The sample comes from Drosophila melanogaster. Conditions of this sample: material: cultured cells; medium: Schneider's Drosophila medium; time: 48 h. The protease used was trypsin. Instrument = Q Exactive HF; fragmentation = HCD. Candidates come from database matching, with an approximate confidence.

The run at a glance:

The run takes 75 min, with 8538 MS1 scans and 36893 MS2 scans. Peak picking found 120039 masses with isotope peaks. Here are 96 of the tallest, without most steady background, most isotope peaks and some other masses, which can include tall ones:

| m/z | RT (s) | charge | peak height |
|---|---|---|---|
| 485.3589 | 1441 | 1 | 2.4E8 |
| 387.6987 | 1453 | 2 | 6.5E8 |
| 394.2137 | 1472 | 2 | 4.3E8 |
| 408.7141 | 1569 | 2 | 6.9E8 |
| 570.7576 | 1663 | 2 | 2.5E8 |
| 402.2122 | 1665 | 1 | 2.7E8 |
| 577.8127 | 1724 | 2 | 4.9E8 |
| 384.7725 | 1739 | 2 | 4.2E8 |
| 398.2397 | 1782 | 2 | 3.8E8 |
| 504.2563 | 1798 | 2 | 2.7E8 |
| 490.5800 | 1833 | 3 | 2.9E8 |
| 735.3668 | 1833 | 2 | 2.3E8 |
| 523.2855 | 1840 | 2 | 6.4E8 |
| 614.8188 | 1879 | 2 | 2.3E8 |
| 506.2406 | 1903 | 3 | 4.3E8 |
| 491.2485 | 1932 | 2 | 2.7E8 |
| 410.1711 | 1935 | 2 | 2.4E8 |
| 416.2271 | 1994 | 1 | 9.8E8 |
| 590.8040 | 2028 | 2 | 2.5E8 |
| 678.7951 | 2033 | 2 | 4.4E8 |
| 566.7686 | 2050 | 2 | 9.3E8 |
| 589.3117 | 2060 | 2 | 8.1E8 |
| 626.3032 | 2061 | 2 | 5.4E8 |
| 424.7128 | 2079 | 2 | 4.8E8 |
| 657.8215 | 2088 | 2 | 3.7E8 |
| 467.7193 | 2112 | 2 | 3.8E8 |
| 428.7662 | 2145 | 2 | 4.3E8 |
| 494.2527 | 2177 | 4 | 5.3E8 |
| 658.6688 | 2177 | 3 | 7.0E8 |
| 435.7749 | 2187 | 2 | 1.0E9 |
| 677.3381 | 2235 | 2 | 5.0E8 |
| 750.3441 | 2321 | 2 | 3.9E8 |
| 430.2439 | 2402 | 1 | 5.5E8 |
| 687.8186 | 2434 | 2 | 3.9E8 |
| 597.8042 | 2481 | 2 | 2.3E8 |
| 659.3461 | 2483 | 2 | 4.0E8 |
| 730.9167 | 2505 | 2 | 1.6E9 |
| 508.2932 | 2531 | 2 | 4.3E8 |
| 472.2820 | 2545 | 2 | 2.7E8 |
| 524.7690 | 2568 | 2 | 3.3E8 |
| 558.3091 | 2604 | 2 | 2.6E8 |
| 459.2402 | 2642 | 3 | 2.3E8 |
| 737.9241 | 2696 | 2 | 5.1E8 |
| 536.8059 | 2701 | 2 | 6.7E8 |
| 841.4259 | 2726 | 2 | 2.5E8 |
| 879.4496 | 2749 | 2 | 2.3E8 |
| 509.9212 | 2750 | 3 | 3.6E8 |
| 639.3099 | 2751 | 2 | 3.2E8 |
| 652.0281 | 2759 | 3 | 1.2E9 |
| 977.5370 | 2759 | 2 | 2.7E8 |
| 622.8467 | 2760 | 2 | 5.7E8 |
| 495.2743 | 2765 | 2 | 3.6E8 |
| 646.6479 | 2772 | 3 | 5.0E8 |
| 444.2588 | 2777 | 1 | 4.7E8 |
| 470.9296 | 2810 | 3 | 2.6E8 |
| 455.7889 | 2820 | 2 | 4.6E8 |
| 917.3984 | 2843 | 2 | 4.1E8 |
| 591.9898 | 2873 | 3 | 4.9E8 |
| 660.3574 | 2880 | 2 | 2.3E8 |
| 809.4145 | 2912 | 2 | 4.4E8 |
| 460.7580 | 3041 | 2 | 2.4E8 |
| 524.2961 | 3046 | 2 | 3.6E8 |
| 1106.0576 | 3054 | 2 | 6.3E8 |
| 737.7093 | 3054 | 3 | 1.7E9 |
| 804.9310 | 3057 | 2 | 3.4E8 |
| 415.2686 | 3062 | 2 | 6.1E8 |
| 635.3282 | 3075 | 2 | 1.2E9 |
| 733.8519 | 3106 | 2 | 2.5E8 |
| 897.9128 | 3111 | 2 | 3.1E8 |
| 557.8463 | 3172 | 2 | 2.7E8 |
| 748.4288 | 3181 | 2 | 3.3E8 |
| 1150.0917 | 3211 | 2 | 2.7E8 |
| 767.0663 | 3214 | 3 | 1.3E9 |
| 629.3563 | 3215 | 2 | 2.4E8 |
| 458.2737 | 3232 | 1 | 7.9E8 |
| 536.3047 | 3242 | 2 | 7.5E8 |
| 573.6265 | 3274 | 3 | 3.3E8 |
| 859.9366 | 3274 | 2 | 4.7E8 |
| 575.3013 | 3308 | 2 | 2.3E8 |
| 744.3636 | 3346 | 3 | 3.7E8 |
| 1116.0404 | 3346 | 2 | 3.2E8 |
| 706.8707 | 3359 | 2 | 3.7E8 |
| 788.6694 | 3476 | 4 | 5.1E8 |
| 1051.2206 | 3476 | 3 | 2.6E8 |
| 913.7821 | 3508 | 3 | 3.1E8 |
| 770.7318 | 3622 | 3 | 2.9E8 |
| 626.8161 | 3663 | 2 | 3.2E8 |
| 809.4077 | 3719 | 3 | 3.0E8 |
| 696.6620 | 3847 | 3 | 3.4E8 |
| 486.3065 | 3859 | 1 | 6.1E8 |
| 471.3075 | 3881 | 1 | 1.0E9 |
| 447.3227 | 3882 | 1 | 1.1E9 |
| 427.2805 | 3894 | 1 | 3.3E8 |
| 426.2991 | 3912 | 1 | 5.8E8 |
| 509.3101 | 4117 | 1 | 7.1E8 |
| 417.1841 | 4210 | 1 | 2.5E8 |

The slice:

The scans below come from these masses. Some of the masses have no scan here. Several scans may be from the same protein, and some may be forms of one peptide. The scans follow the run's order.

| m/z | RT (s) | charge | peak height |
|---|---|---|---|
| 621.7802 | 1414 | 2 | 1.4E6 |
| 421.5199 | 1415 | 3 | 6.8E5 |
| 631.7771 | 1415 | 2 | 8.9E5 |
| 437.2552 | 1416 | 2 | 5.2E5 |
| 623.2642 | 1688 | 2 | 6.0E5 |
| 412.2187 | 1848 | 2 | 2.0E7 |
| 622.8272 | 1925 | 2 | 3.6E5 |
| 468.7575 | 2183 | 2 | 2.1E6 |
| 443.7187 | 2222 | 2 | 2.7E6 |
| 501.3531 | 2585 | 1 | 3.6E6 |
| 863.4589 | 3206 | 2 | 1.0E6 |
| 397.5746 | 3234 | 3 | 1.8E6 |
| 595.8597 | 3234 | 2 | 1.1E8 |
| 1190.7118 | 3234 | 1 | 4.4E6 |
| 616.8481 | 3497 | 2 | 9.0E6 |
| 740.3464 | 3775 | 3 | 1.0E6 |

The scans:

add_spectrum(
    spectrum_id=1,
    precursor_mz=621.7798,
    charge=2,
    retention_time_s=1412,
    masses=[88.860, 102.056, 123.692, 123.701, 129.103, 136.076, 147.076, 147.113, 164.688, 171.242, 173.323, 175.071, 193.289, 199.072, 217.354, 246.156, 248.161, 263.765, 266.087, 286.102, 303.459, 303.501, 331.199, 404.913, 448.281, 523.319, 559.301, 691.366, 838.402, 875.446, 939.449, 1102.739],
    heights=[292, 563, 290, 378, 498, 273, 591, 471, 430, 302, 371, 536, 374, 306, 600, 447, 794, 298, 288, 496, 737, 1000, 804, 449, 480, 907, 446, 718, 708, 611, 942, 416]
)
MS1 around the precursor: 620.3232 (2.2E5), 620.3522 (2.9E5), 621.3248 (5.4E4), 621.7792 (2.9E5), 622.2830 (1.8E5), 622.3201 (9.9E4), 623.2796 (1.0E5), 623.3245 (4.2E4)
Labelled peaks:
y1 +K	147.113
y2 +T	248.161
y4 +SI	448.281
y6 +DQ	691.366
y7 +M(+15.99)	838.402
y8 +T	939.449
b2 +SS	175.071
y1-H2O	129.103
y8-CH4SO	875.446
b3-H2O	286.102
a2	147.076
immonium E	102.056
Match: SSETM(+15.99)DQSITK
Match confidence: 99%
Source protein: Protein Rae1 (Rae1, Q9W2E7)

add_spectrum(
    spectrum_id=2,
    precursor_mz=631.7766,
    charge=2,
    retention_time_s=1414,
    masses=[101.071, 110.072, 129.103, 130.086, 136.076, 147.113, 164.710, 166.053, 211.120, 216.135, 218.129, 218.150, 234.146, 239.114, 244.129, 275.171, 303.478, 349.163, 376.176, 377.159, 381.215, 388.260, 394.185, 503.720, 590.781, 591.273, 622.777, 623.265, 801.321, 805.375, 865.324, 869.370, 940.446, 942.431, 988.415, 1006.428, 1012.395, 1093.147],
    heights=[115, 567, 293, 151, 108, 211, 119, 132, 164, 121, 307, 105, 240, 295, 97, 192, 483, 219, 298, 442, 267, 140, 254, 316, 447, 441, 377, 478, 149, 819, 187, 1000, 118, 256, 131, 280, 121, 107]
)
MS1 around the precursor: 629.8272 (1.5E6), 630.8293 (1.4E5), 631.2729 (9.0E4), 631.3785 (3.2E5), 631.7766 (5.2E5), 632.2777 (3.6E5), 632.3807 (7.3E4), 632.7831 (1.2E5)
Labelled peaks:
y1 +K	147.113
y2 +S	234.146
y3 +F	381.215
y7	869.370
y8 +H	1006.428
y8^2	503.720
b3 +QQH	394.185
y1-H2O	129.103
y1-NH3	130.086
y2-H2O	216.135
y7-CH4SO	805.375
y8-CH4SO	942.431
y8-H2O	988.415
b2-H2O	239.114
b3-H2O	376.176
b3-NH3	377.159
b7-NH3	865.324
b8-NH3	1012.395
a1	101.071
precursor-H2O^2	622.777
precursor-NH3^2	623.265
immonium H	110.072
Match: QQHPEM(+15.99)DFSK
Match confidence: 99%
Source protein: Nuclear migration protein nudC (nudC, Q9VVA6)

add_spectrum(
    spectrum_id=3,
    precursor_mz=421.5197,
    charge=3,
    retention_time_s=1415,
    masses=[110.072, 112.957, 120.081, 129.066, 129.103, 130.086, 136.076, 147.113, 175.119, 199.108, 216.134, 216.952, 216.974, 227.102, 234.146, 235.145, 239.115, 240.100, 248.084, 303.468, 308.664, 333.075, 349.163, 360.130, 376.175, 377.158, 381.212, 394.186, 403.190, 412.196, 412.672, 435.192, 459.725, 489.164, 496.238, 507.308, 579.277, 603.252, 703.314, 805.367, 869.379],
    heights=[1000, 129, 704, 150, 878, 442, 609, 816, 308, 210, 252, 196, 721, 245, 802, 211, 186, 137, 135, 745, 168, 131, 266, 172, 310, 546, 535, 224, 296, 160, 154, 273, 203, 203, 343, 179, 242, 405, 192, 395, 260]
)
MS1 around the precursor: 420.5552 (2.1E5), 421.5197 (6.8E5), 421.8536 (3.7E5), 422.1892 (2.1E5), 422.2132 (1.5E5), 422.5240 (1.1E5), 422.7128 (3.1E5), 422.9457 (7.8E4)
Same neutral mass as scan 2, at another charge and at about the same time. Recurring here: that scan's b3, y1, y2, y3 and y7.
Labelled peaks:
y1 +K	147.113
y2 +S	234.146
y3 +F	381.212
y4 +D	496.238
y7 +PEM(+15.99)	869.379
y7^2	435.192
b3 +QQH	394.186
y1-H2O	129.103
y1-NH3	130.086
y2-H2O	216.134
y5-CH4SO	579.277
y7-CH4SO^2	403.190
b2-H2O	239.115
b2-NH3	240.100
b3-H2O	376.175
b3-NH3	377.158
b5-NH3	603.252
b6-CH4SO	703.314
internal PE-CO	199.108
internal PE	227.102
internal PEM(+15.99)D	489.164
immonium H	110.072
immonium F	120.081
Match: QQHPEM(+15.99)DFSK
Match confidence: 99%
Source protein: Nuclear migration protein nudC (nudC, Q9VVA6)

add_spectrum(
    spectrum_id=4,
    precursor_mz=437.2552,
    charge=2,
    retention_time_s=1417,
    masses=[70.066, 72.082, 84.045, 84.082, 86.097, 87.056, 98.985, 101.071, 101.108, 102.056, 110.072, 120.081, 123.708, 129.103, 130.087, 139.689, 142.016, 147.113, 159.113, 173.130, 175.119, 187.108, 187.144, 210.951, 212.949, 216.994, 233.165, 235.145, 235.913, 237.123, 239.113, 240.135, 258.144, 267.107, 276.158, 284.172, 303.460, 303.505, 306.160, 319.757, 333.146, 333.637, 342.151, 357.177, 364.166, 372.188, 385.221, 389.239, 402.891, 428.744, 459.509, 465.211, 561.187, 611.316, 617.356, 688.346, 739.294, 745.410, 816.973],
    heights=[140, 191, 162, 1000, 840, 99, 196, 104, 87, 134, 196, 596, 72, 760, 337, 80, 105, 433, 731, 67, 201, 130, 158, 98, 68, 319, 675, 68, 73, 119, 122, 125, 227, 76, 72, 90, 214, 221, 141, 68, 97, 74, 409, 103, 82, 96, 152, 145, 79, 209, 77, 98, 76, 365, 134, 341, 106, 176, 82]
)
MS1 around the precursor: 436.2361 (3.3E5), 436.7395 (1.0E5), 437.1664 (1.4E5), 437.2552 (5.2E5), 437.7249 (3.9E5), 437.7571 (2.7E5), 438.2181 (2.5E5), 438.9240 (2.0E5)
Labelled peaks:
y1 +K	147.113
y2 +E	276.158
y3 +L	389.239
y5 +DI	617.356
y6 +Q	745.410
b3 +KQD	372.188
y1-H2O	129.103
y1-NH3	130.087
y2-H2O	258.144
b2-NH3	240.135
a1	101.108
precursor-NH3^2	428.744
internal QDI	357.177
immonium E-H2O	84.045
immonium K-NH3	84.082
immonium L/I	86.097
immonium Q	101.071
immonium E	102.056
Match: KQDILEK
Match confidence: 99%
Source protein: Nuclear migration protein nudC (nudC, Q9VVA6) (or a close relative)

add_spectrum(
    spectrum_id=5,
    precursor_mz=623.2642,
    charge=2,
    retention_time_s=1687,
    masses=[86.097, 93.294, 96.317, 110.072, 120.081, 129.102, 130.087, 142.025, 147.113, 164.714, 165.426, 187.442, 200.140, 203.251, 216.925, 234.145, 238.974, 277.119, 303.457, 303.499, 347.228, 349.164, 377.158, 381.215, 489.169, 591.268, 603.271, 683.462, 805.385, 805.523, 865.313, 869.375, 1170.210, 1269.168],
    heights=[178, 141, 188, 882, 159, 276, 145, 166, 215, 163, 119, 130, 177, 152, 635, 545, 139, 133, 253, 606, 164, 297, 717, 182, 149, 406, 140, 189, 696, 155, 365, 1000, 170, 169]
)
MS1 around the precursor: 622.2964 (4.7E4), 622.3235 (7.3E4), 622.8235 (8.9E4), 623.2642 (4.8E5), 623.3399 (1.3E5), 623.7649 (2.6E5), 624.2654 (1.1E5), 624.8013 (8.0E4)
Relative to scan 3, this peptide measures about 17.02 Da lighter. Shared peaks include that scan's y1, y2, y3 and y7. Moved by the same mass: that scan's b3 to 377.158.
Labelled peaks:
y1 +K	147.113
y2 +S	234.145
y3 +F	381.215
y7	869.375
b3 +(-17.03)-QQH	377.158
b7	865.313
y1-H2O	129.102
y1-NH3	130.087
a3	349.164
precursor-CH4SO^2	591.268
internal PEM(+15.99)D	489.169
immonium H	110.072
immonium F	120.081
Match: (-17.03)-QQHPEM(+15.99)DFSK
Match confidence: 90%
Source protein: Nuclear migration protein nudC (nudC, Q9VVA6)

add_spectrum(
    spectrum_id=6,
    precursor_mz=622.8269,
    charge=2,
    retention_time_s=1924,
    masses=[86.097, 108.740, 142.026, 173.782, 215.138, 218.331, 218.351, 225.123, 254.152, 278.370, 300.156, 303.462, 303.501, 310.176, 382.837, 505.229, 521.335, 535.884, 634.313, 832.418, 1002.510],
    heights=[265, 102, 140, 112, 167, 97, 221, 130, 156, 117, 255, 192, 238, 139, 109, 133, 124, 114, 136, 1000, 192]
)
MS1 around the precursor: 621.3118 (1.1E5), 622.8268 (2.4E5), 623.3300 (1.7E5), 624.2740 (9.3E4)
Labelled peaks:
y5	634.313
y7 +PT	832.418
y9 +GL	1002.510
b3 +ELG	300.156
b2-H2O	225.123
a2	215.138
immonium L/I	86.097
Match: ELGLPTSEDRK
Match confidence: 90%
Source protein: Nuclear migration protein nudC (nudC, Q9VVA6)

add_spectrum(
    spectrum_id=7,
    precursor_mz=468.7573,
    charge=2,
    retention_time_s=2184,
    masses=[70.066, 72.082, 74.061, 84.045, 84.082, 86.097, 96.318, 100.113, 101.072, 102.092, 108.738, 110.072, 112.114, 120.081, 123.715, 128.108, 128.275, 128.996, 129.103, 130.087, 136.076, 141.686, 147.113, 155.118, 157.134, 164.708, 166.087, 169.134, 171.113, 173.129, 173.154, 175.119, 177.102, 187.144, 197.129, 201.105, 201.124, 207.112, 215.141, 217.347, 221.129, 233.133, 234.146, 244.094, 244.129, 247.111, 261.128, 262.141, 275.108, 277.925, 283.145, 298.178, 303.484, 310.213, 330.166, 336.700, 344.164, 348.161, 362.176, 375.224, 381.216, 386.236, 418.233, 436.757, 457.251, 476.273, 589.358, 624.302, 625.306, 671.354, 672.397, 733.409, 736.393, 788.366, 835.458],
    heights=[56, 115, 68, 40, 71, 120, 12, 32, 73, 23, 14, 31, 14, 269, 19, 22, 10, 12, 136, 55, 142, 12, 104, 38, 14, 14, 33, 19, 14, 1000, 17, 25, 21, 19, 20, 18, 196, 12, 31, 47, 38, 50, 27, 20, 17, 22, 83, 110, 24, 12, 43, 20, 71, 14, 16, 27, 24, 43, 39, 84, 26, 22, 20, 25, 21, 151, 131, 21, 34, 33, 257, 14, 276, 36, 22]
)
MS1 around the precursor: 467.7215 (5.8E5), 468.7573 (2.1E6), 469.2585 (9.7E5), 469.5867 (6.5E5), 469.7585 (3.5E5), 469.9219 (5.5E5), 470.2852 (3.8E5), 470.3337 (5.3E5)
Labelled peaks:
y1 +K	147.113
y2 +D	262.141
y3 +L	375.224
y4 +T	476.273
y5 +I	589.358
y6 +M(+15.99)	736.393
y7 +V	835.458
y7^2	418.233
b2 +TV	201.124
b3 +M(+15.99)	348.161
y1-H2O	129.103
y1-NH3	130.087
y2-H2O	244.129
y6-CH4SO	672.397
y7-CH4SO^2	386.236
a1	74.061
a2	173.129
precursor-CH4SO^2	436.757
internal IT-CO	187.144
internal IT-H2O	197.129
internal IT	215.141
internal M(+15.99)I-CO	233.133
internal VM(+15.99)	247.111
internal M(+15.99)I	261.128
internal TLD	330.166
internal M(+15.99)IT-H2O	344.164
internal M(+15.99)IT	362.176
immonium V	72.082
immonium K-NH3	84.082
immonium L/I	86.097
Match: TVM(+15.99)ITLDK
Match confidence: 99%
Source protein: Nuclear migration protein nudC (nudC, Q9VVA6)

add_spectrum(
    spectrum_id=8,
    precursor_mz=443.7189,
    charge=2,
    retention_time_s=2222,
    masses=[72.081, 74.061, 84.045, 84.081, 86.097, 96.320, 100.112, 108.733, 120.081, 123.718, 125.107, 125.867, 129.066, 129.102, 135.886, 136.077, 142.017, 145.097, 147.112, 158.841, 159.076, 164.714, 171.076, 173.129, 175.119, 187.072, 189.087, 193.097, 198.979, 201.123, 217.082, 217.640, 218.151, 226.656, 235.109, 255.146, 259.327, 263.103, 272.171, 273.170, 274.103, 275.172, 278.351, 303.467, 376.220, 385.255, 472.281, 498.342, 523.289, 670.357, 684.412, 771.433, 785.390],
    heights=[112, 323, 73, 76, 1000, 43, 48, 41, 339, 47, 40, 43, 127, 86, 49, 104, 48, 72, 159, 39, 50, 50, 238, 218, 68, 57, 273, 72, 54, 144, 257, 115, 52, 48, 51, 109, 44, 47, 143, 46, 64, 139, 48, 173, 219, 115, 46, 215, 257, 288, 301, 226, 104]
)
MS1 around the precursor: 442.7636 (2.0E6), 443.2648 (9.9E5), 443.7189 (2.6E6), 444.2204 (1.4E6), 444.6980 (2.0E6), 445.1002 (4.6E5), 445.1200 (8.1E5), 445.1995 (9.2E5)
Labelled peaks:
y1 +K	147.112
y2 +A	218.151
y3 +G	275.172
y4 +T	376.220
y5 +F	523.289
y6 +F	670.357
y7 +D	785.390
b2 +TD	217.082
y1-H2O	129.102
y2-NH3	201.123
a1	74.061
a2	189.087
immonium K-NH3	84.081
immonium F	120.081
Match: TDFFTGAK
Match confidence: 99%
Source protein: Nuclear migration protein nudC (nudC, Q9VVA6)

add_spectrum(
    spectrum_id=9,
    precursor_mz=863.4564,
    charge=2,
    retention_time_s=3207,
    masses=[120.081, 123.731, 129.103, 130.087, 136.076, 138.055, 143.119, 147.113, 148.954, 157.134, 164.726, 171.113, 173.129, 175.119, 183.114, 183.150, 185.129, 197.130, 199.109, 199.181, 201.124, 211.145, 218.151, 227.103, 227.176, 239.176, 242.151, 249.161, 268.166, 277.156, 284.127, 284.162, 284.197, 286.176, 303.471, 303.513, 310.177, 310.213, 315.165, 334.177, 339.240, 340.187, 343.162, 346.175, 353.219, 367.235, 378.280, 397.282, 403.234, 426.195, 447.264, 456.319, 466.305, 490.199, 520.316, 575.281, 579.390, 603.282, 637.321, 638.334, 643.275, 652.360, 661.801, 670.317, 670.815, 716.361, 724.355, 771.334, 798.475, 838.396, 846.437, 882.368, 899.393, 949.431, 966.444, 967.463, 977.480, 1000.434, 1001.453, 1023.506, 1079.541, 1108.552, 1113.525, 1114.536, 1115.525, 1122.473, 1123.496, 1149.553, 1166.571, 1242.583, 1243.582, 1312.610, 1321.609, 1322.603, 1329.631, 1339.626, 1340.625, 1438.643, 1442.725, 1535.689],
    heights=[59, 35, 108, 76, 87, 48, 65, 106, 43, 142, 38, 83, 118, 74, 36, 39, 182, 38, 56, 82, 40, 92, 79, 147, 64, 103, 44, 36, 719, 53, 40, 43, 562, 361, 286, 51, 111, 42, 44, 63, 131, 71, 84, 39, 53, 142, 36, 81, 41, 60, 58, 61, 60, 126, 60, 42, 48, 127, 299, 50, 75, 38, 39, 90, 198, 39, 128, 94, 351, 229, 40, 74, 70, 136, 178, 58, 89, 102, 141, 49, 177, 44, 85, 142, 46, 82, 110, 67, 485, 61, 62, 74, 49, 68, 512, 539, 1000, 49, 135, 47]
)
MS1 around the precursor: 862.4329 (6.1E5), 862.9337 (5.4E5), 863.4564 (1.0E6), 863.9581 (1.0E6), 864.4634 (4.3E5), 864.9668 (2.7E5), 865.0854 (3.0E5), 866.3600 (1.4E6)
Labelled peaks:
y1 +K	147.113
y2 +Y	310.177
y5 +PTE	637.321
y6 +S	724.355
y7 +N	838.396
y9 +LQ	1079.541
y10 +S	1166.571
y11 +Y	1329.631
y12 +I	1442.725
b2 +GL	171.113
b3 +I	284.197
b4 +I	397.282
y1-H2O	129.103
y1-NH3	130.087
y8-NH3	949.431
y10-NH3	1149.553
y10-NH3^2	575.281
y11-NH3	1312.610
a2	143.119
immonium Y	136.076
Match: GLIIYSLQNSPTEYK
Match confidence: 99%
Source protein: Protein Rae1 (Rae1, Q9W2E7)

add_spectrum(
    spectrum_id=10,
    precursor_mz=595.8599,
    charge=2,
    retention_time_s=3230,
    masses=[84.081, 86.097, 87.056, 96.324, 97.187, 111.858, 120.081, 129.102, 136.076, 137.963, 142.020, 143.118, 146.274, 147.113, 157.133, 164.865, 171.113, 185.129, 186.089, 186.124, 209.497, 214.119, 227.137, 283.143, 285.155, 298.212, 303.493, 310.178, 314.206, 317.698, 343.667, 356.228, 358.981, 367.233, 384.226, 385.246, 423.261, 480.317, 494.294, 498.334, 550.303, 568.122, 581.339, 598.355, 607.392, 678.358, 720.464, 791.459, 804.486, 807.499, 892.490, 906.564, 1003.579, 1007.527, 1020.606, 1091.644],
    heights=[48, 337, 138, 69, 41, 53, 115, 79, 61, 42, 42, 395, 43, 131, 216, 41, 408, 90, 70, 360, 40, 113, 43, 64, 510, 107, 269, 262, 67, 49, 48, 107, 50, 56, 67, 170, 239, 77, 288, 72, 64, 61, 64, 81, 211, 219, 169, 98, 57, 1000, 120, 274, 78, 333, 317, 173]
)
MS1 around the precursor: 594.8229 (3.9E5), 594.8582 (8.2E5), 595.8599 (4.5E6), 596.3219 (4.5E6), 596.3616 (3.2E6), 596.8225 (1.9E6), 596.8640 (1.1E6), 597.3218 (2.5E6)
Labelled peaks:
y1 +K	147.113
y2 +Y	310.178
y3 +L	423.261
y4 +A	494.294
y6 +LL	720.464
y7 +S	807.499
y8 +V	906.564
y9 +N	1020.606
y10 +A	1091.644
b2 +VA	171.113
b3 +N	285.155
b4 +V	384.226
y1-H2O	129.102
y9-NH3	1003.579
a2	143.118
a4	356.228
internal LA-CO	157.133
internal LA	185.129
internal AN	186.089
internal NV-CO	186.124
internal NV	214.119
internal LLA	298.212
internal SLL	314.206
internal SLLA	385.246
immonium K-NH3	84.081
immonium L/I	86.097
immonium N	87.056
immonium Y	136.076
Match: VANVSLLALYK
Match confidence: 99%
Source protein: Small ribosomal subunit protein uS12 (RpS23, Q8T3U2)

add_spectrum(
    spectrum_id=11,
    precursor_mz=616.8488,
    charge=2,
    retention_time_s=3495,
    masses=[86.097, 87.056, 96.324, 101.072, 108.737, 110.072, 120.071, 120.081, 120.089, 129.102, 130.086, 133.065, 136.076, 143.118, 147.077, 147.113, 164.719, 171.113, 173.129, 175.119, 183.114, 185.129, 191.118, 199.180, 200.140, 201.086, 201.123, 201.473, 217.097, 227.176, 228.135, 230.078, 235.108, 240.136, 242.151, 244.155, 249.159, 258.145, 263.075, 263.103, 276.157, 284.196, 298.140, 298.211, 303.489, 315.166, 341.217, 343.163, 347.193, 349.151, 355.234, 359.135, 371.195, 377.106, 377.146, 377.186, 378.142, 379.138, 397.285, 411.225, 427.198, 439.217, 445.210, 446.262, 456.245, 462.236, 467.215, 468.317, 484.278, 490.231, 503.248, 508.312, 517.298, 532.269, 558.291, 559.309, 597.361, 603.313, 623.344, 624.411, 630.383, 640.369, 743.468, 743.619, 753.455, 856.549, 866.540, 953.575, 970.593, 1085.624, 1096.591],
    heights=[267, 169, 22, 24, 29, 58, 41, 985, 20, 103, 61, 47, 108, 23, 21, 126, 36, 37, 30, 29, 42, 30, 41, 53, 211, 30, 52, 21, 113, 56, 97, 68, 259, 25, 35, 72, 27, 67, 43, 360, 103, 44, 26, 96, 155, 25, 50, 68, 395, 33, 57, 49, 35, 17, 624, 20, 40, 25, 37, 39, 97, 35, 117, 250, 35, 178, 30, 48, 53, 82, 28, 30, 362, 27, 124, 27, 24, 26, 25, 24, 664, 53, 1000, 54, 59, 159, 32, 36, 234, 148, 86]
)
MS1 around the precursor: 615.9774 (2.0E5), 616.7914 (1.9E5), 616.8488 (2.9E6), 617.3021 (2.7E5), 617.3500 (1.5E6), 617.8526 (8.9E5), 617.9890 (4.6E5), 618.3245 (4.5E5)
Labelled peaks:
y1 +K	147.113
y2 +E	276.157
y3 +A	347.193
y4 +V	446.262
y5 +A	517.298
y6 +L	630.383
y7 +L	743.468
y8 +I	856.549
y9 +N	970.593
y10 +D	1085.624
b2 +FD	263.103
b3 +N	377.146
b4 +I	490.231
b5 +L	603.313
y1-H2O	129.102
y1-NH3	130.086
y2-H2O	258.145
y9-NH3	953.575
b3-H2O	359.135
a2	235.108
a3	349.151
a4	462.236
internal AV-CO	143.118
internal AV	171.113
internal LA	185.129
internal IL-CO	199.180
internal NI-CO	200.140
internal AE	201.086
internal IL	227.176
internal NI	228.135
internal DN	230.078
internal AVA	242.151
internal LAV	284.196
internal LLA	298.211
internal NIL	341.217
internal DNI	343.163
internal LAVA	355.234
internal AVAE	371.195
internal LLAV	397.285
internal DNIL	456.245
immonium L/I	86.097
immonium N	87.056
immonium F	120.081
Match: FDNILLAVAEK
Match confidence: 99%
Source protein: Nuclear migration protein nudC (nudC, Q9VVA6)

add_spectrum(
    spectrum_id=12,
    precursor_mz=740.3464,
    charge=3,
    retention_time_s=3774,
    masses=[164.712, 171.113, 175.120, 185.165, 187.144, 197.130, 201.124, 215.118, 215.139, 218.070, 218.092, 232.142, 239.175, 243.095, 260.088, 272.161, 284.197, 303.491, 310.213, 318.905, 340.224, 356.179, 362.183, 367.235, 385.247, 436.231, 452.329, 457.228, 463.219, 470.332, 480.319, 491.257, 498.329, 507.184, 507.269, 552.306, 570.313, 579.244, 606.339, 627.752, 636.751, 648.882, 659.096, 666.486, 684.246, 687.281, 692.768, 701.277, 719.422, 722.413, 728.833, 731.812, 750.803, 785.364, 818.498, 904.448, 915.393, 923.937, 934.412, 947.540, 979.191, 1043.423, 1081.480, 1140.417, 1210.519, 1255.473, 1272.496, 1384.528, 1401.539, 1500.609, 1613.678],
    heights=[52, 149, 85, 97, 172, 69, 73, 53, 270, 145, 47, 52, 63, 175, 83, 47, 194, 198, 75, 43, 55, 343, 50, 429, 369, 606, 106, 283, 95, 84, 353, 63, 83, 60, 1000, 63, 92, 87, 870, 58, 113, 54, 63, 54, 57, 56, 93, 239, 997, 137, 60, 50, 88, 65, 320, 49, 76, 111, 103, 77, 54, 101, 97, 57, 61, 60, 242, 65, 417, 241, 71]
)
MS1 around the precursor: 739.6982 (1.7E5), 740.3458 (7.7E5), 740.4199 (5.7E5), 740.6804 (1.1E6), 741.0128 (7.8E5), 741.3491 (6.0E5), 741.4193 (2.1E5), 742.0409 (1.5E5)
Labelled peaks:
y1 +R	175.120
y2 +G	232.142
y4 +GF	436.231
y5 +A	507.269
y6 +V	606.339
y7 +L	719.422
y8 +V	818.498
y9 +E	947.540
y13^2	728.833
y14^2 +I	785.364
y16^2 +NY	923.937
b3 +DGS	260.088
b9	1043.423
b11 +ND	1272.496
b12 +E	1401.539
b13 +V	1500.609
b14 +L	1613.678
y2-NH3	215.118
y3-NH3	362.183
b11-NH3	1255.473
b12-NH3	1384.528
internal VA	171.113
internal SL	201.124
internal LVA	284.197
internal DEVL	457.228
Match: DGSLNYIEENDEVLVAGFGR, carrying a sodium ion in place of a proton (+21.982 Da) at an undetermined site
Match confidence: 90%
Source protein: Small ribosomal subunit protein uS12 (RpS23, Q8T3U2)

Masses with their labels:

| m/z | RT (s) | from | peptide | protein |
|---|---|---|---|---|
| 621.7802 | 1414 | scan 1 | SSETM(+15.99)DQSITK | Rae1 |
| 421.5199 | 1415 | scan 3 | QQHPEM(+15.99)DFSK | nudC |
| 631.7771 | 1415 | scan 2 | QQHPEM(+15.99)DFSK | nudC |
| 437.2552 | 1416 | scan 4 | KQDILEK | nudC (or a close relative) |
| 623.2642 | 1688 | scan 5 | (-17.03)-QQHPEM(+15.99)DFSK | nudC |
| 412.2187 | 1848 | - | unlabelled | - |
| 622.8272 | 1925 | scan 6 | ELGLPTSEDRK | nudC |
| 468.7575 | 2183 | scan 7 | TVM(+15.99)ITLDK | nudC |
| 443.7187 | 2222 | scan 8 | TDFFTGAK | nudC |
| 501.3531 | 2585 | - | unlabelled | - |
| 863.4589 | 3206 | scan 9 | GLIIYSLQNSPTEYK | Rae1 |
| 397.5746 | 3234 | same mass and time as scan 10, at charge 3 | VANVSLLALYK | RpS23 |
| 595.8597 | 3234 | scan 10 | VANVSLLALYK | RpS23 |
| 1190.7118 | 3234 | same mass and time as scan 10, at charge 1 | VANVSLLALYK | RpS23 |
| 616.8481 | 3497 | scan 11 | FDNILLAVAEK | nudC |
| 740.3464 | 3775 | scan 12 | DGSLNYIEENDEVLVAGFGR with a sodium ion in place of a proton (+21.982 Da) (unlocalised) | RpS23 |

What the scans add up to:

- Scans 1 and 9: 2 peptides of Protein Rae1 (Rae1, Q9W2E7). These scans cover residues 173-187 and 289-299 of its 346 residues.
- Scans 2, 3, 4, 5, 6, 7, 8 and 11: 6 peptides of Nuclear migration protein nudC (nudC, Q9VVA6). These scans cover residues 8-18, 38-45, 241-248, 299-316 and 319-328 of its 332 residues. 1 of the peptides could also come from a close relative.
- Scans 10 and 12: 2 peptides of Small ribosomal subunit protein uS12 (RpS23, Q8T3U2). These scans cover residues 88-107 and 125-135 of its 143 residues.